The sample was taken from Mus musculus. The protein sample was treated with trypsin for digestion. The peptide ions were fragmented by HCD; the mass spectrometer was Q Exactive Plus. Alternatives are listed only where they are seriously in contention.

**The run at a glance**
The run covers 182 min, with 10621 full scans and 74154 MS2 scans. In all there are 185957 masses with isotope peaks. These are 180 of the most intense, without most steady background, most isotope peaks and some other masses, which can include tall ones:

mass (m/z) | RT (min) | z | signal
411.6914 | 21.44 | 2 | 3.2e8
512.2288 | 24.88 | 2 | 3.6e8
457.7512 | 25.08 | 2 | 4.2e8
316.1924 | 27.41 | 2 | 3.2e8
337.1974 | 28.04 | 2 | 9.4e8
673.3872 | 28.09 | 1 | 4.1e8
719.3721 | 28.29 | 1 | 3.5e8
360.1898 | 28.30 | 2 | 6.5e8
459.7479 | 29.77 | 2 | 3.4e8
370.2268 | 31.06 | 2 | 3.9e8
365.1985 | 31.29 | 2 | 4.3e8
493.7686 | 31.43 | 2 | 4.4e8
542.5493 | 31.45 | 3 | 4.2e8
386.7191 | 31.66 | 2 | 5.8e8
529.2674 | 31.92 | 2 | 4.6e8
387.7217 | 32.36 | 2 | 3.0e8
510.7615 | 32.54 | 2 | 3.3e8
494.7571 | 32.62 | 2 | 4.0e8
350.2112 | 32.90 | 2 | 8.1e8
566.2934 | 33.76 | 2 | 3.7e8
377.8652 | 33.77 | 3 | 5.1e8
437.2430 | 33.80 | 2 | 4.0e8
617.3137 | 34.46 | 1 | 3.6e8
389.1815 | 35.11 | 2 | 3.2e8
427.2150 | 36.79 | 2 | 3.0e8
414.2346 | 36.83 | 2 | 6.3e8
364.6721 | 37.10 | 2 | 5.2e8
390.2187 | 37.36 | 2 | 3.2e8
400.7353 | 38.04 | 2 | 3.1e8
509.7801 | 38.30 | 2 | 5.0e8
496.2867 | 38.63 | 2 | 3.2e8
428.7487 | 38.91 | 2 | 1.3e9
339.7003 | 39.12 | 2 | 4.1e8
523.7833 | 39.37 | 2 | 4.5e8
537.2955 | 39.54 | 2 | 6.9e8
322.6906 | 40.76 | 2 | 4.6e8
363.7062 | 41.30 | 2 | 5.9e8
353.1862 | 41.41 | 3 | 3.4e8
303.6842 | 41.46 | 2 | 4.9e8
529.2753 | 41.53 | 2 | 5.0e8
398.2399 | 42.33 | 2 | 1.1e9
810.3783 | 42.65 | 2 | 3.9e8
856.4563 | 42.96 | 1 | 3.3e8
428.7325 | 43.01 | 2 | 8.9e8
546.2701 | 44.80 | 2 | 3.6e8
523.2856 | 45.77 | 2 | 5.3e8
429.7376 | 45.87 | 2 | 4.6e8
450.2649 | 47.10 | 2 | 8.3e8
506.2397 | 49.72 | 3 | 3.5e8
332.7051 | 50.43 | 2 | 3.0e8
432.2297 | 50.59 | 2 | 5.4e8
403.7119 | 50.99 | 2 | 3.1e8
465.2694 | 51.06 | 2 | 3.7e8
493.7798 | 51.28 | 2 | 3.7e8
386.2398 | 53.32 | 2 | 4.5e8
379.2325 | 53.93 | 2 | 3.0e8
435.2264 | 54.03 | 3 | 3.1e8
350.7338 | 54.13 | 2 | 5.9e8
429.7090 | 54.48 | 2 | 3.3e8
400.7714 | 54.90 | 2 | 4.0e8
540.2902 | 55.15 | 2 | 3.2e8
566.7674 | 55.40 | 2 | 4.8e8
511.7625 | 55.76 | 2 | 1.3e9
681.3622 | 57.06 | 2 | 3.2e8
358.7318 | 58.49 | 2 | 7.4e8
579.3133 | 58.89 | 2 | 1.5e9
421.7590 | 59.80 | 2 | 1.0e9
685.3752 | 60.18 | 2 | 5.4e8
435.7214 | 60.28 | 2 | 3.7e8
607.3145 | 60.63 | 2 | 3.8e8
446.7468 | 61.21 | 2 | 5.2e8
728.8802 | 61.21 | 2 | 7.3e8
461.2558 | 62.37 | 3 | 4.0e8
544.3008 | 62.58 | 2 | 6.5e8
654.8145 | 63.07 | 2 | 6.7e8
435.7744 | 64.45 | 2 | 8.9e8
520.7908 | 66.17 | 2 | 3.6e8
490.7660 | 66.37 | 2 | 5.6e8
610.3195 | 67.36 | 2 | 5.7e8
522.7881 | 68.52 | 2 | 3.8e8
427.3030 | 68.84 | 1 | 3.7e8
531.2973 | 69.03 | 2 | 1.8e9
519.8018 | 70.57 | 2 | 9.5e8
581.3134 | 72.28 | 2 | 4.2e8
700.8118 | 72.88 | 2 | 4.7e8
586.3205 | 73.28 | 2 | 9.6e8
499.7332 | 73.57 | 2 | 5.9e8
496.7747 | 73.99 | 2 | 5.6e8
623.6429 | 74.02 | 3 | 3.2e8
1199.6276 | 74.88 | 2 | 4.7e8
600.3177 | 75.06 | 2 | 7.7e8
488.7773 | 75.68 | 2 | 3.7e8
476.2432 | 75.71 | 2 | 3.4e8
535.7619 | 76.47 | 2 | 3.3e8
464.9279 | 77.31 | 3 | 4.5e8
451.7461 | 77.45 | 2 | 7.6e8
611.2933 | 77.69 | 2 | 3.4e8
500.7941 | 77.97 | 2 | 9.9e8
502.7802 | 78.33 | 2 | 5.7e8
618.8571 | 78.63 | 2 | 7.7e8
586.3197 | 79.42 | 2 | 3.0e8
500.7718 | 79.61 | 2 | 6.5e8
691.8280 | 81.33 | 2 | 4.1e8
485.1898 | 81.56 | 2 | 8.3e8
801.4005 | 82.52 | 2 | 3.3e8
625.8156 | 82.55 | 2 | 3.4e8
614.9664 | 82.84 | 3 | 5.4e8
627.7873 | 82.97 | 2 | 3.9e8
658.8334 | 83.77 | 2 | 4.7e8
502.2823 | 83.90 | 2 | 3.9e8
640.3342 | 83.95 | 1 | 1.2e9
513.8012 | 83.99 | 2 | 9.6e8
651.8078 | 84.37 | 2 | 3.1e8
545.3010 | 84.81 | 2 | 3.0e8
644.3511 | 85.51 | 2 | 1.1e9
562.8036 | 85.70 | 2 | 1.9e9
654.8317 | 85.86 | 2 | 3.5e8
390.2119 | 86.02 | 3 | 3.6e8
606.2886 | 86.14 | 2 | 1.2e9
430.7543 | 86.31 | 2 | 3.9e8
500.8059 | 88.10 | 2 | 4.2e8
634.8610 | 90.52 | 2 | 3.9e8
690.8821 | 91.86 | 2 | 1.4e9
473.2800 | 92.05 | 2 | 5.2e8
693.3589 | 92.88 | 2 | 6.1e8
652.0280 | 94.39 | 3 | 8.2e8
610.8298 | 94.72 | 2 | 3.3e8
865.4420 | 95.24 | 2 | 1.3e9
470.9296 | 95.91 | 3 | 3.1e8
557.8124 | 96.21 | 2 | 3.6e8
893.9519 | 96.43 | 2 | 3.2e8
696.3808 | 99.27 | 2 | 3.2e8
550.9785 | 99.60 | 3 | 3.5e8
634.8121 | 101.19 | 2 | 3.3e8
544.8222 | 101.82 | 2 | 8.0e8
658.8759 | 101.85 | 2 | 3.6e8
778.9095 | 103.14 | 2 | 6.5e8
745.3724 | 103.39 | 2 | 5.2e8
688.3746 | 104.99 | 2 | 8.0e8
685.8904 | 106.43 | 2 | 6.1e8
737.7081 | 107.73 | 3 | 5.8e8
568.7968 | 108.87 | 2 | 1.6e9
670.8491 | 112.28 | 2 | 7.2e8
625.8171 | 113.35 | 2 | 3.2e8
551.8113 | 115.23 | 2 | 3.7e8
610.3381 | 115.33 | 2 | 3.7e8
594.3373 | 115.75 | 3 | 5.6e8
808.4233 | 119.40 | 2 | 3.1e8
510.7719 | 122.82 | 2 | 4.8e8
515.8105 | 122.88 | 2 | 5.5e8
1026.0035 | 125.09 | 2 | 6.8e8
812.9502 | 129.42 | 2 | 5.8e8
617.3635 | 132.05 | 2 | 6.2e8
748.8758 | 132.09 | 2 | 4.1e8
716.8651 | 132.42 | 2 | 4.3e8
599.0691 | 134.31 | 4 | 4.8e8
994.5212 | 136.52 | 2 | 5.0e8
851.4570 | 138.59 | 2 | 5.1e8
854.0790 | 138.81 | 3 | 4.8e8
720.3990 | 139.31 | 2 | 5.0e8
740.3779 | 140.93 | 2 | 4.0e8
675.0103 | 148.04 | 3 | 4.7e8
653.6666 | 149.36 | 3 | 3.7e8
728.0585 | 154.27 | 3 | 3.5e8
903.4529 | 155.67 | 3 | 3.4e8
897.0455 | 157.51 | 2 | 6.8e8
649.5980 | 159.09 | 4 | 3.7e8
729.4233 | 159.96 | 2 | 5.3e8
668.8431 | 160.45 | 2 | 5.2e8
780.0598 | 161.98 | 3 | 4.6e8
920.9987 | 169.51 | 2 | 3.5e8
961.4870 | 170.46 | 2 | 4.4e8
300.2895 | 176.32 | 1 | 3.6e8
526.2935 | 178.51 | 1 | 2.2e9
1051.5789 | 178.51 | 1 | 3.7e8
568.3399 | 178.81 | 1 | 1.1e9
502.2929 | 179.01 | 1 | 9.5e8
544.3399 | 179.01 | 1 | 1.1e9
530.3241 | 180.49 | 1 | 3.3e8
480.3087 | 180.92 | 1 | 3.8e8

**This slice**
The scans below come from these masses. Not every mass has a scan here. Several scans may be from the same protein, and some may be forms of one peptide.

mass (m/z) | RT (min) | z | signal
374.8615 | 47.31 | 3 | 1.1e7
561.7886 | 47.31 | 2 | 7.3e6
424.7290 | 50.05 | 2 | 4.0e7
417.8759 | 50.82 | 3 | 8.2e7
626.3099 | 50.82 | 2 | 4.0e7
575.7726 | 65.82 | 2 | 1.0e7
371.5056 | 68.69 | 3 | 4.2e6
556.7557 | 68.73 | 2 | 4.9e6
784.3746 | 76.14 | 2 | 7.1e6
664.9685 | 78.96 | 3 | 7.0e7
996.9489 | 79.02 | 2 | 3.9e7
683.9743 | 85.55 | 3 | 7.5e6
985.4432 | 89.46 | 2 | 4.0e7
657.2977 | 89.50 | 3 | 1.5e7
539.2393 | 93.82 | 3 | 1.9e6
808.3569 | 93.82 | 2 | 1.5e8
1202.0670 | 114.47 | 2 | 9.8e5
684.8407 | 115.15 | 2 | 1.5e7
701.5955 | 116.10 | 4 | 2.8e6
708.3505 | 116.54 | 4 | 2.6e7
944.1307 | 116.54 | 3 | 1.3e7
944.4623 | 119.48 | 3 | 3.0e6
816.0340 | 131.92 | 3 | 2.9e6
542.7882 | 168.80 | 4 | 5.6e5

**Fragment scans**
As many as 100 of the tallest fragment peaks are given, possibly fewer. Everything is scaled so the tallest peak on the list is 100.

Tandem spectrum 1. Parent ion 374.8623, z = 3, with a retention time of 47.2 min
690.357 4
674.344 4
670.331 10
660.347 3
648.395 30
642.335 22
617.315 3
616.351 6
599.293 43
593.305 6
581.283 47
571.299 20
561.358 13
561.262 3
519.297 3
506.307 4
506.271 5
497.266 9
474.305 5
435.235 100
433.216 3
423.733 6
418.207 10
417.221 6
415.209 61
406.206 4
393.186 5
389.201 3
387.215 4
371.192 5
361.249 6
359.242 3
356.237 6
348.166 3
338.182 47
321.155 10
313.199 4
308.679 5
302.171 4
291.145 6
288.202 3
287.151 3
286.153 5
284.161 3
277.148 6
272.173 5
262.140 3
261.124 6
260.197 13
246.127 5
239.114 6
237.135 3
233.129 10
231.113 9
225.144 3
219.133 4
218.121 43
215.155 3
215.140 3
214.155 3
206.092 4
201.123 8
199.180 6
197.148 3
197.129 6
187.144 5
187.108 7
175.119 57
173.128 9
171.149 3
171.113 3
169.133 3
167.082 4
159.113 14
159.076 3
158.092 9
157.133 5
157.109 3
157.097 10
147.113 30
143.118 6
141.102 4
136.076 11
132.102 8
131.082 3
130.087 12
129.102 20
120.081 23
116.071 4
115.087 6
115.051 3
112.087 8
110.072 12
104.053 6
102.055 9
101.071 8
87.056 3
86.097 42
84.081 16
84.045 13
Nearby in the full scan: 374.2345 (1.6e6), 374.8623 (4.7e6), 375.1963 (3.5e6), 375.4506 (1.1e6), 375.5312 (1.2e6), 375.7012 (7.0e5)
Proposed peptides:
  EFRPSAPYR | confident
Peak identities:
mz,ion
175.12,y1
338.18,y2
435.24,y3
218.12,y3++
506.27,y4
593.31,y5
690.36,y6
423.73,y7++
497.27,y8++
433.22,b3
157.11,y1-H2O
158.09,y1-NH3
321.16,y2-NH3
418.21,y3-NH3
415.21,b3-H2O
599.29,b5-H2O
670.33,b6-H2O
102.06,a1
131.08,int. SA-CO
159.08,int. SA
233.13,int. PY-CO
261.12,int. PY
84.05,E-H2O immonium
112.09,R-NH3 immonium
120.08,F immonium
136.08,Y immonium

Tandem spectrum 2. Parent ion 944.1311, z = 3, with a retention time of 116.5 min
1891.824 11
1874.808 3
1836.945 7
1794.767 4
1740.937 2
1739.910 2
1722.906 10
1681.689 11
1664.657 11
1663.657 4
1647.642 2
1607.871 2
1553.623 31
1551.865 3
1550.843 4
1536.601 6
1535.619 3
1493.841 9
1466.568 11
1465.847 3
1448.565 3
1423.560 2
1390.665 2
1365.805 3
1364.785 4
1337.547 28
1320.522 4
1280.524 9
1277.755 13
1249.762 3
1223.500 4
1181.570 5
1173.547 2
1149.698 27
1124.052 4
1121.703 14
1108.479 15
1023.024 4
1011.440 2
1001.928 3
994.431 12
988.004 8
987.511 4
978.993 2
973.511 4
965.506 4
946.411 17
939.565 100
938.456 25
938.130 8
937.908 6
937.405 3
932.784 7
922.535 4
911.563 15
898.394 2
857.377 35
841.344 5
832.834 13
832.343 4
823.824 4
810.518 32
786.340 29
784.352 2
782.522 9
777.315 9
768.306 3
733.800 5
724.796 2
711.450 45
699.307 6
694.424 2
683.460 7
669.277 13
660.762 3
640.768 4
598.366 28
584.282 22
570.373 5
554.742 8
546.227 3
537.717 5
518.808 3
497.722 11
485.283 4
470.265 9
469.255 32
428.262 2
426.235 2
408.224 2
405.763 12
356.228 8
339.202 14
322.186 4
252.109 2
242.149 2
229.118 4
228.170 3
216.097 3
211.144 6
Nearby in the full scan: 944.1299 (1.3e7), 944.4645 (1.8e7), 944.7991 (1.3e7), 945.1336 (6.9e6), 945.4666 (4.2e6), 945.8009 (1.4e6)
Proposed peptides:
  RTVAGIIVEPIQSEGGDNHASDDFFR | confident
Peak identities:
mz,ion
322.19,y2
469.26,y3
584.28,y4
699.31,y5
786.34,y6
857.38,y7
994.43,y8
497.72,y8++
1108.48,y9
554.74,y9++
1223.50,y10
1280.52,y11
640.77,y11++
1337.55,y12
669.28,y12++
733.80,y13++
1553.62,y14
777.32,y14++
1681.69,y15
841.34,y15++
1794.77,y16
1891.82,y17
946.41,y17++
1173.55,y21++
428.26,b4
485.28,b5
598.37,b6
711.45,b7
356.23,b7++
810.52,b8
405.76,b8++
939.57,b9
518.81,b10++
1149.70,b11
1277.76,b12
1364.79,b13
1493.84,b14
1550.84,b15
1607.87,b16
1722.91,b17
1836.95,b18
987.51,b19++
1023.02,b20++
1124.05,b22++
1181.57,b23++
546.23,y9-NH3++
1320.52,y12-NH3
660.76,y12-NH3++
724.80,y13-H2O++
1535.62,y14-H2O
1536.60,y14-NH3
768.31,y14-H2O++
1663.66,y15-H2O
1664.66,y15-NH3
832.34,y15-H2O++
832.83,y15-NH3++
937.41,y17-H2O++
937.91,y17-NH3++
1001.93,y18-H2O++
694.42,b7-NH3
922.54,b9-NH3
978.99,b19-NH3++
570.37,a6
683.46,a7
782.52,a8
911.56,a9
1121.70,a11
1249.76,a12
938.13,parent-H2O+++
938.46,parent-NH3+++
211.14,int. PI
216.10,int. QS
229.12,int. VE
242.15,int. IQ
252.11,int. NH
339.20,int. PIQ
426.24,int. PIQS
988.00,b19++ isotope

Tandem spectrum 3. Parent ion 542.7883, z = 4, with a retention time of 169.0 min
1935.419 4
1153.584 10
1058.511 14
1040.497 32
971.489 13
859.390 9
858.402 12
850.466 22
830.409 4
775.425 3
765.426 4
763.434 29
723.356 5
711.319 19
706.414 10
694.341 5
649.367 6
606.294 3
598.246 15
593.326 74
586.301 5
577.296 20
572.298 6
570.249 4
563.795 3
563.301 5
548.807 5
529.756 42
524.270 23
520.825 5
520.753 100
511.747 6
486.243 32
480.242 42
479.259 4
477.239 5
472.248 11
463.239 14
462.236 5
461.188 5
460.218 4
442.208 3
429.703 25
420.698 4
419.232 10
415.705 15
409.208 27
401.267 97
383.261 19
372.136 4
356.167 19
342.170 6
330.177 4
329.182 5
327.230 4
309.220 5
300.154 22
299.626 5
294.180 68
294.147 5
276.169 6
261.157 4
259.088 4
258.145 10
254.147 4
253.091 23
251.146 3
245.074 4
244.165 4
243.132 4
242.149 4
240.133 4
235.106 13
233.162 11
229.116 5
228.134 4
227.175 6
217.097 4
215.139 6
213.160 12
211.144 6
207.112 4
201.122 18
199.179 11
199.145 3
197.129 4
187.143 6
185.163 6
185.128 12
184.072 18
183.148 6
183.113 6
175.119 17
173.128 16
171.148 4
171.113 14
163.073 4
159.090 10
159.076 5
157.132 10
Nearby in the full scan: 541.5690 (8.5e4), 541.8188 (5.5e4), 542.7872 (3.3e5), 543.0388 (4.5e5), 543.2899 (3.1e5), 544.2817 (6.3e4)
Proposed peptides:
  DHHAHLFLSIFSGILADFK | confident
Peak identities:
mz,ion
294.18,y2
409.21,y3
480.24,y4
593.33,y5
706.41,y6
763.43,y7
850.47,y8
253.09,b2
461.19,b4
598.25,b5
299.63,b5++
711.32,b6
356.17,b6++
858.40,b7
429.70,b7++
971.49,b8
486.24,b8++
1058.51,b9
529.76,b9++
586.30,b10++
276.17,y2-H2O
462.24,y4-H2O
372.14,b3-H2O
420.70,b7-H2O++
477.24,b8-H2O++
1040.50,b9-H2O
520.75,b9-H2O++
1153.58,b10-H2O
577.30,b10-H2O++
694.34,b12-H2O++
570.25,a5
157.13,int. LA-CO
171.11,int. GI
173.13,int. LS-CO
183.11,int. LS-H2O
185.13,int. LA
199.18,int. IL-CO
201.12,int. LS
207.11,int. FS-CO
217.10,int. FS-H2O
227.18,int. IL
233.16,int. LF-CO
235.11,int. FS
240.13,int. SGI-H2O
251.15,int. HL
258.15,int. SGI
261.16,int. LF
300.15,int. LAD

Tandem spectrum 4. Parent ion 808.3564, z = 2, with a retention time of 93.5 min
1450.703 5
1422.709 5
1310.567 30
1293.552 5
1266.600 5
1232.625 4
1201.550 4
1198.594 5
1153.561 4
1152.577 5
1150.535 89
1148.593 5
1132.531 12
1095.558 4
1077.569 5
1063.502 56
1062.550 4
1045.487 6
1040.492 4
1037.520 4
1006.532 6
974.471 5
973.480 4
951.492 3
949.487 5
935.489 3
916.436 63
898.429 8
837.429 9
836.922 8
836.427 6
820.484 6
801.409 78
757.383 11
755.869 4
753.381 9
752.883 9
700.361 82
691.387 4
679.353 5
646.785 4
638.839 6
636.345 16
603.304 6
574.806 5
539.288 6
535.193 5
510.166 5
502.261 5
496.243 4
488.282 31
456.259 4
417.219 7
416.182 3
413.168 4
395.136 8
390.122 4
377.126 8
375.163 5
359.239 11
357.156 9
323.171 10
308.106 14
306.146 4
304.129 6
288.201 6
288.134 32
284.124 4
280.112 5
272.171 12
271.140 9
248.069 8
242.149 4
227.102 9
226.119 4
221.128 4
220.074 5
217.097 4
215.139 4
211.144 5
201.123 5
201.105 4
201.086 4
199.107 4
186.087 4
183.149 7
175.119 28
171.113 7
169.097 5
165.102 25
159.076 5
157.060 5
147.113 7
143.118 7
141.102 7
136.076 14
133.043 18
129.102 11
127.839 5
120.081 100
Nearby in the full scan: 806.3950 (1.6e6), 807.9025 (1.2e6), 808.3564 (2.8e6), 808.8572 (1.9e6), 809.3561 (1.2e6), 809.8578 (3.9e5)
Proposed peptides:
  GTFC[Carbamidomethyl]SFDTPDEAIR | confident
Peak identities:
mz,ion
175.12,y1
288.20,y2
359.24,y3
488.28,y4
603.30,y5
700.36,y6
801.41,y7
916.44,y8
1063.50,y9
1150.54,y10
1310.57,y11
159.08,b2
306.15,b3
898.43,y8-H2O
1045.49,y9-H2O
1132.53,y10-H2O
646.79,y11-H2O++
288.13,b3-H2O
535.19,b5-H2O
171.11,int. TP-CO
199.11,int. TP
201.09,int. EA
220.07,int. C[Carbamidomethyl]S-CO
248.07,int. C[Carbamidomethyl]S
280.11,int. FC[Carbamidomethyl]-CO
308.11,int. FC[Carbamidomethyl]
377.13,int. FC[Carbamidomethyl]S-H2O
395.14,int. FC[Carbamidomethyl]S
413.17,int. PDEA
510.17,int. C[Carbamidomethyl]SFD
120.08,F immonium
133.04,C(cam) immonium

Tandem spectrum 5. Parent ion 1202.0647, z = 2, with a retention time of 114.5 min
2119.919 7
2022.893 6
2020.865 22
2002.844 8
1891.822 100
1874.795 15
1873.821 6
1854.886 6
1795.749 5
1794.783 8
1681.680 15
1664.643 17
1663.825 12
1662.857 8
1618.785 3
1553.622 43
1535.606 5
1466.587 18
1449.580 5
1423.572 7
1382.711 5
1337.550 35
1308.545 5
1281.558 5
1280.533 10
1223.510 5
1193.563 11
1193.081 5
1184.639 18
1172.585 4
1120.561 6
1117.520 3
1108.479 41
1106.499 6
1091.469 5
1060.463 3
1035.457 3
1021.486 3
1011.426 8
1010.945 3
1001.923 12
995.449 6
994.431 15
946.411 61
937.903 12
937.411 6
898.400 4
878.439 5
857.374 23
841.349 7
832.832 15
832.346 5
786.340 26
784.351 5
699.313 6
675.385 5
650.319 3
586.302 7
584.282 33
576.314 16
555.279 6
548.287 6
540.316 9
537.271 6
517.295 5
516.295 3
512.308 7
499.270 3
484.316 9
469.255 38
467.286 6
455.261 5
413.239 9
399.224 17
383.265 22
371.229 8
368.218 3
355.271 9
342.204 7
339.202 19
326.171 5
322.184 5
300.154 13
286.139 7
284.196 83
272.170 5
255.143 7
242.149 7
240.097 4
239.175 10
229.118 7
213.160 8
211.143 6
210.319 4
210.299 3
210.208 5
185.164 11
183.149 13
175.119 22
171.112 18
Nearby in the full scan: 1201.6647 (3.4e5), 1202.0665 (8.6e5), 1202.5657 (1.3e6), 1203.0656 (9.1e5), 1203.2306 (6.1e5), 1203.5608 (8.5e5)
Relative to scan 2, the neutral mass is about 427.26 Da lighter. Shared peaks include that scan's y11, y12, y14, y15, y15++, y16, y17 and y17++. Moved by the same mass: scan 2's b6 to 171.11 (b2 here), b7 to 284.20 (b3 here), b8 to 383.27 (b4 here), b9 to 512.31 (b5 here).
Proposed peptides:
  GIIVEPIQSEGGDNHASDDFFR | confident
Peak identities:
mz,ion
175.12,y1
322.18,y2
469.26,y3
584.28,y4
699.31,y5
786.34,y6
857.37,y7
994.43,y8
1108.48,y9
1223.51,y10
1280.53,y11
1337.55,y12
1466.59,y13
1553.62,y14
1681.68,y15
841.35,y15++
1794.78,y16
1891.82,y17
946.41,y17++
2020.87,y18
1010.95,y18++
2119.92,y19
1060.46,y19++
171.11,b2
284.20,b3
383.27,b4
512.31,b5
1449.58,y13-NH3
1535.61,y14-H2O
1664.64,y15-NH3
832.35,y15-H2O++
832.83,y15-NH3++
1873.82,y17-H2O
1874.80,y17-NH3
937.41,y17-H2O++
937.90,y17-NH3++
2002.84,y18-H2O
1001.92,y18-H2O++
1106.50,b21-NH3++
355.27,a4
1193.56,parent-NH3++
183.15,int. PI-CO
185.16,int. IV-CO
211.14,int. PI
213.16,int. IV
229.12,int. VE
242.15,int. IQ
326.17,int. VEP
339.20,int. PIQ
342.20,int. IVE
555.28,int. PIQSE

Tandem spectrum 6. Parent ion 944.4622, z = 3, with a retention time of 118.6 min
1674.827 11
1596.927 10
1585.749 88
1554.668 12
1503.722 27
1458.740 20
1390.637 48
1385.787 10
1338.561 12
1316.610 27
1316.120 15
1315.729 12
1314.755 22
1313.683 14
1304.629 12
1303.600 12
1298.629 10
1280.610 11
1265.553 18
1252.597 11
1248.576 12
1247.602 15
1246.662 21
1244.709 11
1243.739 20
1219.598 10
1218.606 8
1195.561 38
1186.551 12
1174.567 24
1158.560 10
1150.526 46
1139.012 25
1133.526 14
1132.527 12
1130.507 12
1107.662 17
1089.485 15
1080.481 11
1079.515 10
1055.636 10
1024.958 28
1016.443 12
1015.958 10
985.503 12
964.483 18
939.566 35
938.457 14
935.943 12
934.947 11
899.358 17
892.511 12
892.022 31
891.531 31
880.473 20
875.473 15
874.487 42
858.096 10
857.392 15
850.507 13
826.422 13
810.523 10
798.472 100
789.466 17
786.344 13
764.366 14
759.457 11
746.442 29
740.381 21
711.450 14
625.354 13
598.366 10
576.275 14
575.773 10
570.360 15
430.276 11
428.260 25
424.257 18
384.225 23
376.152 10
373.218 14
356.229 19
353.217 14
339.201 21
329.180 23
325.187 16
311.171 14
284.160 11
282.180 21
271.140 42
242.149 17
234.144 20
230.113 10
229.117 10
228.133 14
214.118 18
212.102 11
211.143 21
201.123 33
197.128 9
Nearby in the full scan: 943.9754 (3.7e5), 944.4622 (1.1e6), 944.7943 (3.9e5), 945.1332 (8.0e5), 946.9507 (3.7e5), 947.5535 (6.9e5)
Proposed peptides: unassigned

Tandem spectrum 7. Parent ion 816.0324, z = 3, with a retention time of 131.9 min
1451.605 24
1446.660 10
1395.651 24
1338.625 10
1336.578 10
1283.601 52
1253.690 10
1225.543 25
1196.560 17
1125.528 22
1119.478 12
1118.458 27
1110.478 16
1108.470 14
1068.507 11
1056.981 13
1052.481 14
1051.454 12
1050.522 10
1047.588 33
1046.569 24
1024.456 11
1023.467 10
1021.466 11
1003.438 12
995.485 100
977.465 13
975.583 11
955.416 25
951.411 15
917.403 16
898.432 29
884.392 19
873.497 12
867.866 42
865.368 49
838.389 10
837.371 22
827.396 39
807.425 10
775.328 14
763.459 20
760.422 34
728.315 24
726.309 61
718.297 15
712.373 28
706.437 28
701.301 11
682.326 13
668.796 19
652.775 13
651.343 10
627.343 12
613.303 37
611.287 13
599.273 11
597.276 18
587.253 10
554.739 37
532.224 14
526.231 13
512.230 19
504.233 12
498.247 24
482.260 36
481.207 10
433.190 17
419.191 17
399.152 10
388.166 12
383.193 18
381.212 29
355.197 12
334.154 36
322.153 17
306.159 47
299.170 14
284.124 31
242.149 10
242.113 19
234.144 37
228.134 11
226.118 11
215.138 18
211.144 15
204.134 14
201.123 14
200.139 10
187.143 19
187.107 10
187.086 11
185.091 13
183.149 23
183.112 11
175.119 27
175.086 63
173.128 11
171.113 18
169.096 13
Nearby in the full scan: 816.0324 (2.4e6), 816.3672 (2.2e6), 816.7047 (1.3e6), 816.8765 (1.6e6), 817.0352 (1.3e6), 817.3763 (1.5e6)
Proposed peptides:
  FWAH[Carbamidomethyl]EHWGLDDPADVMTFSK | fairly confident
Peak identities:
mz,ion
234.14,y2
381.21,y3
482.26,y4
613.30,y5
712.37,y6
827.40,y7
898.43,y8
995.49,y9
498.25,y9++
1225.54,y11
1338.63,y12
1395.65,y13
1021.47,y17++
1056.98,y18++
334.15,b2
599.27,b4
728.32,b5
865.37,b6
433.19,b6++
1051.45,b7
526.23,b7++
1108.47,b8
554.74,b8++
611.29,b9++
1336.58,b10
668.80,b10++
1451.61,b11
726.31,b11++
867.87,b14++
917.40,b15++
977.47,y9-H2O
306.16,a2
169.10,int. PA
171.11,int. GL
284.12,int. DPA
383.19,int. PADV
399.15,int. DDPA
532.22,int. AH[Carbamidomethyl]EH

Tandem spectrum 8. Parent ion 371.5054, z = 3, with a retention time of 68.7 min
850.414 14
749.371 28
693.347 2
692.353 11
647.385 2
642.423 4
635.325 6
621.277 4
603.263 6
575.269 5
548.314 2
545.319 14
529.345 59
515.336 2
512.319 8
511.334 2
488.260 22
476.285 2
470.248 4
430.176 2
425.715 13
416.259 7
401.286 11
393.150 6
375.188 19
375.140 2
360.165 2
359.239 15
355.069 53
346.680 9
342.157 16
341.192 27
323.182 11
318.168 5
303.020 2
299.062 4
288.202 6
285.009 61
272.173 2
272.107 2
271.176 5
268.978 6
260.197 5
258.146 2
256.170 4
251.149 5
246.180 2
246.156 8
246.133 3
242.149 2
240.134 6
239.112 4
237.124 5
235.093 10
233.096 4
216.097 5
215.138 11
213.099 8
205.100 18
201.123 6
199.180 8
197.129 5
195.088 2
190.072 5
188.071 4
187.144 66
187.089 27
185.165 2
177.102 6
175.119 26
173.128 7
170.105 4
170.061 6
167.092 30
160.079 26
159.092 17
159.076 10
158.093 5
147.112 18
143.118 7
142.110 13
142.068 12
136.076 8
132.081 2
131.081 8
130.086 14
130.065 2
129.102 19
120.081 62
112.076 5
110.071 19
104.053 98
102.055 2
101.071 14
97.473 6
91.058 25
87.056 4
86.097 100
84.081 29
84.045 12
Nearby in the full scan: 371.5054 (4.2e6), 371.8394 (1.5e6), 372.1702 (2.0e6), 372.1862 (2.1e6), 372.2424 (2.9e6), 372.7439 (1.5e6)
Proposed peptides:
  MMTGGFFH[Carbamidomethyl]K | fairly confident
Peak identities:
mz,ion
147.11,y1
341.19,y2
488.26,y3
635.33,y4
318.17,y4++
692.35,y5
346.68,y5++
749.37,y6
375.19,y6++
850.41,y7
425.72,y7++
129.10,y1-H2O
130.09,y1-NH3
323.18,y2-H2O
470.25,y3-H2O
235.09,a2
216.10,int. TGG
84.08,K-NH3 immonium
104.05,M immonium
110.07,H immonium
120.08,F immonium

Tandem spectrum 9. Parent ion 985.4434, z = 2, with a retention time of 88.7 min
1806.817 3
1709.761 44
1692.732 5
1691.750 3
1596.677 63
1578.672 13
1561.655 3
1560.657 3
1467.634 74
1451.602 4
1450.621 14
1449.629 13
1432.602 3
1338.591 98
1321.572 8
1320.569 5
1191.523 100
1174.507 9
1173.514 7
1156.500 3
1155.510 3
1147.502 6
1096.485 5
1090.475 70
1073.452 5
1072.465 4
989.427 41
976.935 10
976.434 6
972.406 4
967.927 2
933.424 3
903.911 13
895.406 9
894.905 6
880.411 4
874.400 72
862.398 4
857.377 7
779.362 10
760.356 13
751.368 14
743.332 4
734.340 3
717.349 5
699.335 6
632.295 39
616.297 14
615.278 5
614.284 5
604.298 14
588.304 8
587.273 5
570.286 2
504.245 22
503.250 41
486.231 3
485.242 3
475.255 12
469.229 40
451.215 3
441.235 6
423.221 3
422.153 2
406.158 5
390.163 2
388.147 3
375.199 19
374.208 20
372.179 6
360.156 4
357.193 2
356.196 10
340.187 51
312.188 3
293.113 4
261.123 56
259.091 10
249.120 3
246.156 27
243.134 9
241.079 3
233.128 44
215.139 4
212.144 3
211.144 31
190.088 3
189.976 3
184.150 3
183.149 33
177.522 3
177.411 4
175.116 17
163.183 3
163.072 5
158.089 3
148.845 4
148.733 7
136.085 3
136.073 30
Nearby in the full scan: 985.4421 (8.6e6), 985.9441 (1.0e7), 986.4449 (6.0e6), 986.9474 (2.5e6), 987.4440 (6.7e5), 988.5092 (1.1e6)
Proposed peptides:
  YPLEEFTTDNQQEEAR | confident
Peak identities:
mz,ion
175.12,y1
246.16,y2
375.20,y3
504.25,y4
760.36,y6
874.40,y7
989.43,y8
1090.48,y9
1191.52,y10
1467.63,y12
1596.68,y13
1709.76,y14
1806.82,y15
903.91,y15++
261.12,b2
374.21,b3
503.25,b4
632.30,b5
779.36,b6
880.41,b7
1096.49,b9
1338.59,b11
486.23,y4-H2O
615.28,y5-NH3
743.33,y6-NH3
857.38,y7-NH3
972.41,y8-NH3
1072.47,y9-H2O
1073.45,y9-NH3
1173.51,y10-H2O
1174.51,y10-NH3
1691.75,y14-H2O
1692.73,y14-NH3
894.91,y15-H2O++
895.41,y15-NH3++
356.20,b3-H2O
485.24,b4-H2O
614.28,b5-H2O
862.40,b7-H2O
1320.57,b11-H2O
1449.63,b12-NH3
1578.67,b13-NH3
233.13,a2
475.26,a4
604.30,a5
751.37,a6
976.43,parent-H2O++
976.94,parent-NH3++
183.15,int. PL-CO
211.14,int. PL
215.14,int. LE-CO
243.13,int. LE
259.09,int. EE
340.19,int. PLE
372.18,int. LEE
406.16,int. EEF
469.23,int. PLEE
616.30,int. PLEEF
717.35,int. PLEEFT
136.07,Y immonium
1321.57,b11-H2O isotope
1450.62,b12-NH3 isotope

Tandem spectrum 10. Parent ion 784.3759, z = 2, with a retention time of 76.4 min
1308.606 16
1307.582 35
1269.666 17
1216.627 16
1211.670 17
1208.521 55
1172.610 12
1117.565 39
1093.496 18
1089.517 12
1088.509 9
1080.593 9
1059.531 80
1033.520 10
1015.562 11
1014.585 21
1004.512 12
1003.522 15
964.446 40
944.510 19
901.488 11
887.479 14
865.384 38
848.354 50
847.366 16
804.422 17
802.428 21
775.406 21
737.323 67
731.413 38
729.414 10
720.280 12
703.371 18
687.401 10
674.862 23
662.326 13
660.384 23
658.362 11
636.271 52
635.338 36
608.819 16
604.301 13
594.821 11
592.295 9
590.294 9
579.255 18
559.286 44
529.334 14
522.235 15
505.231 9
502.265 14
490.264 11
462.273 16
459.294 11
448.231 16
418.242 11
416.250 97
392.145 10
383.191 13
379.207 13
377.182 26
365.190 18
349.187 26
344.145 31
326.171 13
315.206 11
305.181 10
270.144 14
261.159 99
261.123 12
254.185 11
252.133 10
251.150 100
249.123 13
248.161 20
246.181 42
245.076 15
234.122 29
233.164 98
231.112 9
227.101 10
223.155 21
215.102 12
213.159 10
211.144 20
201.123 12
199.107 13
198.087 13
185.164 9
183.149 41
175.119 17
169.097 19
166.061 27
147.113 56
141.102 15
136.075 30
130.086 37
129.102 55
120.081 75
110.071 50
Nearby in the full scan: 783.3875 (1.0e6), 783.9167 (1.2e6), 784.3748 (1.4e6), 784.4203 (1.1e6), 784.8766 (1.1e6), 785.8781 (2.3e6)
Proposed peptides:
  FLVDEVQTGGGC[Carbamidomethyl]TGK | confident
Peak identities:
mz,ion
147.11,y1
305.18,y3
522.24,y5
579.26,y6
636.27,y7
737.32,y8
865.38,y9
964.45,y10
1093.50,y11
1208.52,y12
1307.58,y13
261.16,b2
604.30,b5
703.37,b6
129.10,y1-H2O
130.09,y1-NH3
847.37,y9-H2O
848.35,y9-NH3
233.16,a2
344.15,int. VDE
120.08,F immonium

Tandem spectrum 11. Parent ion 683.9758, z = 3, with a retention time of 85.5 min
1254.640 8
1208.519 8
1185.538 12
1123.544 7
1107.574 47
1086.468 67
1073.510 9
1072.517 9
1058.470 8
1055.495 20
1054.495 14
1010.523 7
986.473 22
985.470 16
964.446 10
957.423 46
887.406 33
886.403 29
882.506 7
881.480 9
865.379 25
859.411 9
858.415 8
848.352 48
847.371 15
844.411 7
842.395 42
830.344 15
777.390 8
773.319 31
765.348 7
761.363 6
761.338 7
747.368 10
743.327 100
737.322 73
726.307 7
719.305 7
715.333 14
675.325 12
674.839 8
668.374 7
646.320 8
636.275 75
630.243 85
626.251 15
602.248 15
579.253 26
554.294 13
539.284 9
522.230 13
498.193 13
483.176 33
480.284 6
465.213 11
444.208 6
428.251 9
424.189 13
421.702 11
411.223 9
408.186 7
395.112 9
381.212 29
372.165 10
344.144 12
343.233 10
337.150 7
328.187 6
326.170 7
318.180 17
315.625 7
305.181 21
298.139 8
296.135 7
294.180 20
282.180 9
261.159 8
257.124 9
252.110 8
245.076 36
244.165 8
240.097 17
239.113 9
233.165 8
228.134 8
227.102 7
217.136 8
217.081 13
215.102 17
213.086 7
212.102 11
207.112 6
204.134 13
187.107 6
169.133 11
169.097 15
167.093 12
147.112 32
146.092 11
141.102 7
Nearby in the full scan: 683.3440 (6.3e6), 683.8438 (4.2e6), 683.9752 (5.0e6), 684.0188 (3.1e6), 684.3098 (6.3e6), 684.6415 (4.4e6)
Proposed peptides:
  H[Carbamidomethyl]GC[Carbamidomethyl]AFLVDEVQTGGGC[Carbamidomethyl]TGK | tentative
  [Carbamidomethyl]-HGC[Carbamidomethyl]AFLVDEVQTGGGC[Carbamidomethyl]TGK | doubtful
Localization is not certain.
Peak identities (first sequence):
mz,ion
147.11,y1
204.13,y2
305.18,y3
465.21,y4
522.23,y5
579.25,y6
636.28,y7
737.32,y8
865.38,y9
964.45,y10
1208.52,y12
252.11,b2
483.18,b4
630.24,b5
315.63,b5++
743.33,b6
372.17,b6++
842.40,b7
421.70,b7++
957.42,b8
1086.47,b9
1185.54,b10
187.11,y2-NH3
719.31,y8-H2O
847.37,y9-H2O
848.35,y9-NH3
424.19,y9-H2O++
167.09,a1
602.25,a5
715.33,a6
1058.47,a9
215.10,int. VD
217.08,int. DE-CO
228.13,int. VQ
233.17,int. FL-CO
245.08,int. DE
261.16,int. FL
328.19,int. LVD
344.14,int. VDE

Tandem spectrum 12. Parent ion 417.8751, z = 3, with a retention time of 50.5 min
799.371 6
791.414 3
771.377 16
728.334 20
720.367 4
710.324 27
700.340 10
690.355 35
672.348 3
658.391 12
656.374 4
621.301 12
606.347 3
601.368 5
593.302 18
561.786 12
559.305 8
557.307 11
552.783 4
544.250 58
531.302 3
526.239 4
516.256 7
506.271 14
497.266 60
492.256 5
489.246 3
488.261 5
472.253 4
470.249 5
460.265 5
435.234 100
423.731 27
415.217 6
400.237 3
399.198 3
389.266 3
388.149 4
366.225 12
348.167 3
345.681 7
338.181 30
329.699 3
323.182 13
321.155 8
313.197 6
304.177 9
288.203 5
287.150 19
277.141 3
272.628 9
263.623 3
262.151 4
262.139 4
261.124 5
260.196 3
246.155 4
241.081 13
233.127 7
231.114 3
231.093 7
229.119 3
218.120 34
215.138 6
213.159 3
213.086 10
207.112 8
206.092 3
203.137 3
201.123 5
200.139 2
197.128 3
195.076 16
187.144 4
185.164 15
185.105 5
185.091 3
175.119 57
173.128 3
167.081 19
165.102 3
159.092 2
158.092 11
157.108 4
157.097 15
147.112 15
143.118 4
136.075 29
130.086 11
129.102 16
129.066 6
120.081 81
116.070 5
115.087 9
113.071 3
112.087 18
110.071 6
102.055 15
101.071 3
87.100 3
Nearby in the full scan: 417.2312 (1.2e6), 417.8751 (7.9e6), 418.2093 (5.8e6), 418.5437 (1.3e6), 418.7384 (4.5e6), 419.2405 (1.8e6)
Compared with scan 1, this peptide measures about 129.04 Da heavier. The peaks in common include that scan's y2, y3, y3++, y4, y5, y6, y7++ and y8++.
Proposed peptides:
  EEFRPSAPYR | confident
Peak identities:
mz,ion
175.12,y1
338.18,y2
435.23,y3
218.12,y3++
506.27,y4
593.30,y5
690.36,y6
345.68,y6++
423.73,y7++
497.27,y8++
561.79,y9++
157.11,y1-H2O
158.09,y1-NH3
321.16,y2-NH3
489.25,y4-NH3
672.35,y6-H2O
415.22,y7-NH3++
488.26,y8-H2O++
552.78,y9-H2O++
241.08,b2-H2O
388.15,b3-H2O
544.25,b4-H2O
272.63,b4-H2O++
728.33,b6-H2O
799.37,b7-H2O
102.06,a1
157.10,int. PS-CO
167.08,int. PS-H2O
185.09,int. PS
233.13,int. PY-CO
261.12,int. PY
304.18,int. FR
112.09,R-NH3 immonium
120.08,F immonium
136.08,Y immonium

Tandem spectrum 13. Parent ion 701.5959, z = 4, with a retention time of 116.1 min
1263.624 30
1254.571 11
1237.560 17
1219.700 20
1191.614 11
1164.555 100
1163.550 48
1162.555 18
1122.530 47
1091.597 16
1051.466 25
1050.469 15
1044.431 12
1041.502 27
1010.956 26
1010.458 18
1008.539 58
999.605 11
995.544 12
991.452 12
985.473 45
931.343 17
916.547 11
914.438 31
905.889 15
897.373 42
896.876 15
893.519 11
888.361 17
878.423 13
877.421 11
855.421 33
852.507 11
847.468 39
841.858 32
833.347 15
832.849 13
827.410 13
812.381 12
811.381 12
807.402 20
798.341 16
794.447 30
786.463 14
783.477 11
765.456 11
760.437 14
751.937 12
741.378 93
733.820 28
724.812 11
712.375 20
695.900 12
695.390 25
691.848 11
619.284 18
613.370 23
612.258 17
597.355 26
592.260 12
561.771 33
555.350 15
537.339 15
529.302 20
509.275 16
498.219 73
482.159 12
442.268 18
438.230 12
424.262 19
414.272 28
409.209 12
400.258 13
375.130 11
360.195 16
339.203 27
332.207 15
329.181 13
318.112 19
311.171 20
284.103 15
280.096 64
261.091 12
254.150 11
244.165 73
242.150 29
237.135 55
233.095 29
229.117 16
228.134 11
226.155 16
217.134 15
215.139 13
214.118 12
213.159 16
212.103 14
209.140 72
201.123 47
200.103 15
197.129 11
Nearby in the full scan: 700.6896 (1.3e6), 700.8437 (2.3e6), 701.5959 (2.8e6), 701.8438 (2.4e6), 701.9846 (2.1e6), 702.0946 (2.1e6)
Proposed peptides:
  TVAGIIVEPIQSEGGDN[Deamidated]HASDDFFRK | confident
Peak identities:
mz,ion
597.36,y4
712.38,y5
827.41,y6
914.44,y7
985.47,y8
1122.53,y9
561.77,y9++
1237.56,y10
619.28,y10++
733.82,y13++
798.34,y14++
841.86,y15++
905.89,y16++
1010.96,y18++
201.12,b2
329.18,b4
442.27,b5
555.35,b6
217.13,y3-NH3++
724.81,y13-H2O++
832.85,y15-H2O++
833.35,y15-NH3++
896.88,y16-H2O++
897.37,y16-NH3++
254.15,b3-H2O
311.17,b4-H2O
424.26,b5-H2O
537.34,b6-H2O
765.46,b8-H2O
244.17,a3
414.27,a5
228.13,int. VAG
242.15,int. AGI
339.20,int. PIQ

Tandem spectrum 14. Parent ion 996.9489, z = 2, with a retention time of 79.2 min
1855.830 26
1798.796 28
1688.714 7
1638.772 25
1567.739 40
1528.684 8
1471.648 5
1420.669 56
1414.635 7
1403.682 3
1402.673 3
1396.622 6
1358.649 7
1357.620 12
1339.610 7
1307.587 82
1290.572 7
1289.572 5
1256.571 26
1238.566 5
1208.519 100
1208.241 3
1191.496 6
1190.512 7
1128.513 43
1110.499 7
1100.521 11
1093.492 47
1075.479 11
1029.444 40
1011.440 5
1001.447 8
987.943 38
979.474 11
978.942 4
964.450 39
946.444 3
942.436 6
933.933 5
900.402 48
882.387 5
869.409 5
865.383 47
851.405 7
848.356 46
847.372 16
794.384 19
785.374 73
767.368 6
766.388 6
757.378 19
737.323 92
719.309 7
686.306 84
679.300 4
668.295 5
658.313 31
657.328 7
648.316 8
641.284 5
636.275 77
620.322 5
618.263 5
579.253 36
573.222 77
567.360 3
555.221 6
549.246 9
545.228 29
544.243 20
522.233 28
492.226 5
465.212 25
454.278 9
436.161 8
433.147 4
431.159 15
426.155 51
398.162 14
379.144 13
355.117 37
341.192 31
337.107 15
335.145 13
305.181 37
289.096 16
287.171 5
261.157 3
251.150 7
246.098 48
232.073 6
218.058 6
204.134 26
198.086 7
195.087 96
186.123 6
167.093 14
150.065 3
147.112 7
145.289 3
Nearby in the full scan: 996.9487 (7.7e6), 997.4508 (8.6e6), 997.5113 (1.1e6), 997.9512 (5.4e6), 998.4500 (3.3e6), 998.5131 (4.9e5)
Against scan 10, this peptide measures about 425.15 Da heavier. Shared peaks include that scan's y6, y7, y8, y9, y10, y11, y12 and y13. Shifted by that mass: scan 10's b2 to 686.31 (b6 here), b5 to 1029.44 (b9 here), b6 to 1128.51 (b10 here).
Proposed peptides:
  HGC[Carbamidomethyl]AFLVDEVQTGGGC[Carbamidomethyl]TGK | confident
Peak identities:
mz,ion
147.11,y1
204.13,y2
305.18,y3
465.21,y4
522.23,y5
579.25,y6
636.28,y7
737.32,y8
865.38,y9
964.45,y10
1093.49,y11
1208.52,y12
1307.59,y13
1420.67,y14
1567.74,y15
1638.77,y16
1798.80,y17
1855.83,y18
195.09,b2
355.12,b3
426.16,b4
573.22,b5
686.31,b6
785.37,b7
900.40,b8
1029.44,b9
1128.51,b10
1256.57,b11
1357.62,b12
1414.64,b13
1471.65,b14
1528.68,b15
1688.71,b16
186.12,y2-H2O
287.17,y3-H2O
618.26,y7-H2O
719.31,y8-H2O
847.37,y9-H2O
848.36,y9-NH3
946.44,y10-H2O
1075.48,y11-H2O
1190.51,y12-H2O
1191.50,y12-NH3
1289.57,y13-H2O
1290.57,y13-NH3
1402.67,y14-H2O
337.11,b3-H2O
668.30,b6-H2O
767.37,b7-H2O
882.39,b8-H2O
1011.44,b9-H2O
1110.50,b10-H2O
1238.57,b11-H2O
1339.61,b12-H2O
1396.62,b13-H2O
167.09,a2
398.16,a4
545.23,a5
658.31,a6
757.38,a7
1001.45,a9
1100.52,a10
987.94,parent-H2O++
218.06,int. GC[Carbamidomethyl]
232.07,int. C[Carbamidomethyl]A
261.16,int. FL
289.10,int. GC[Carbamidomethyl]A
379.14,int. C[Carbamidomethyl]AF
436.16,int. GC[Carbamidomethyl]AF
492.23,int. C[Carbamidomethyl]AFL
1403.68,y14-H2O isotope

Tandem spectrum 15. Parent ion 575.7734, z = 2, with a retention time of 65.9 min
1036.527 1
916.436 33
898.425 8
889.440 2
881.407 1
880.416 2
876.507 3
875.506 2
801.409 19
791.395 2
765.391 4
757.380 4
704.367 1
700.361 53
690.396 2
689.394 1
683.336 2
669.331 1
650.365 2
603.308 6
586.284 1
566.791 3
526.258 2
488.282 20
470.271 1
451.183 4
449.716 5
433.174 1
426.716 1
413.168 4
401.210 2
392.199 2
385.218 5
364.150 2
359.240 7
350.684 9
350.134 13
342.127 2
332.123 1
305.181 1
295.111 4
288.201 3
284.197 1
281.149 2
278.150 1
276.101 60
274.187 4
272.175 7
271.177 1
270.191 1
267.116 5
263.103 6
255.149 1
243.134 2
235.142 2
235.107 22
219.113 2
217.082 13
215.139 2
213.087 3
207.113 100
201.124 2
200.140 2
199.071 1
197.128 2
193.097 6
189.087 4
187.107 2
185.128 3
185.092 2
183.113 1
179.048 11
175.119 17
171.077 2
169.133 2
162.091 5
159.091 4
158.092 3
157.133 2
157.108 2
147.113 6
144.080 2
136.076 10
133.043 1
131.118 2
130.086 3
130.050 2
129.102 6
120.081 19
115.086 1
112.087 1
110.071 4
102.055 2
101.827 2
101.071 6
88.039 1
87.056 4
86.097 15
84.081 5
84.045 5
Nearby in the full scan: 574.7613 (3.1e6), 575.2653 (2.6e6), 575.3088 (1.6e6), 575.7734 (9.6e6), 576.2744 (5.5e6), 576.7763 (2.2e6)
Against scan 4, the neutral mass is about 465.17 Da lighter. Shared peaks include that scan's y1, y2, y3, y4, y5, y6, y7 and y8.
Proposed peptides:
  SFDTPDEAIR | confident
Peak identities:
mz,ion
175.12,y1
288.20,y2
359.24,y3
488.28,y4
603.31,y5
700.36,y6
350.68,y6++
801.41,y7
401.21,y7++
916.44,y8
235.11,b2
350.13,b3
451.18,b4
157.11,y1-H2O
158.09,y1-NH3
270.19,y2-H2O
271.18,y2-NH3
470.27,y4-H2O
586.28,y5-NH3
683.34,y6-NH3
392.20,y7-H2O++
898.43,y8-H2O
449.72,y8-H2O++
332.12,b3-H2O
433.17,b4-H2O
207.11,a2
157.13,int. AI-CO
185.09,int. PD-CO
185.13,int. AI
189.09,int. DT-CO
199.07,int. DT-H2O
213.09,int. PD
217.08,int. DT
263.10,int. FD
342.13,int. PDE
364.15,int. FDT
413.17,int. PDEA
84.05,E-H2O immonium
86.10,L/I immonium
88.04,D immonium
102.06,E immonium
112.09,R-NH3 immonium
120.08,F immonium

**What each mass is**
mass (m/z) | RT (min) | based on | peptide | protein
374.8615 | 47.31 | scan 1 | EFRPSAPYR | Abat
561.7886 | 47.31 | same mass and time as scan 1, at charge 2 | EFRPSAPYR | Abat
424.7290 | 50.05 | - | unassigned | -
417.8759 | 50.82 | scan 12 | EEFRPSAPYR | Abat
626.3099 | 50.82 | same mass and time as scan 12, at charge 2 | EEFRPSAPYR | Abat
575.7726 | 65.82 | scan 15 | SFDTPDEAIR | Abat
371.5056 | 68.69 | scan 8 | MMTGGFFH[Carbamidomethyl]K | Abat
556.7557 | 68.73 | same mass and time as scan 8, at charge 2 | MMTGGFFH[Carbamidomethyl]K | Abat
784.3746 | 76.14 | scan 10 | FLVDEVQTGGGC[Carbamidomethyl]TGK | Abat
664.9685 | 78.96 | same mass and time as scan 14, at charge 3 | HGC[Carbamidomethyl]AFLVDEVQTGGGC[Carbamidomethyl]TGK | Abat
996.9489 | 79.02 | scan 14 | HGC[Carbamidomethyl]AFLVDEVQTGGGC[Carbamidomethyl]TGK | Abat
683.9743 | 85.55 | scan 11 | H[Carbamidomethyl]GC[Carbamidomethyl]AFLVDEVQTGGGC[Carbamidomethyl]TGK (only a guess) | Abat, if the peptide is right
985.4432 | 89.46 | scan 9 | YPLEEFTTDNQQEEAR | Abat
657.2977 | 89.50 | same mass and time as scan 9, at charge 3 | YPLEEFTTDNQQEEAR | Abat
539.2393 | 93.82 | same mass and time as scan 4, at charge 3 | GTFC[Carbamidomethyl]SFDTPDEAIR | Abat
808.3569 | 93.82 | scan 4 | GTFC[Carbamidomethyl]SFDTPDEAIR | Abat
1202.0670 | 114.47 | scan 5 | GIIVEPIQSEGGDNHASDDFFR | Abat
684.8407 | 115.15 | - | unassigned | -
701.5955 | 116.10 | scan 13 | TVAGIIVEPIQSEGGDN[Deamidated]HASDDFFRK | Abat
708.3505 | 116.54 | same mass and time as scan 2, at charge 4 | RTVAGIIVEPIQSEGGDNHASDDFFR | Abat
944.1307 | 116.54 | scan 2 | RTVAGIIVEPIQSEGGDNHASDDFFR | Abat
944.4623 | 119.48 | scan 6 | unassigned | -
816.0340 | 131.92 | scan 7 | FWAH[Carbamidomethyl]EHWGLDDPADVMTFSK | Abat
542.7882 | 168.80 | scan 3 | DHHAHLFLSIFSGILADFK | Abat

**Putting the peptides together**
- Scans 1, 2, 3, 4, 5, 7, 8, 9, 10, 12, 13, 14 and 15: 13 peptides of 4-aminobutyrate aminotransferase, mitochondrial (Abat, P61922). These scans cover residues 253-268, 285-311, 319-357, 359-377, 437-450 and 482-500 of its 500 residues. Scan 11 may belong here too.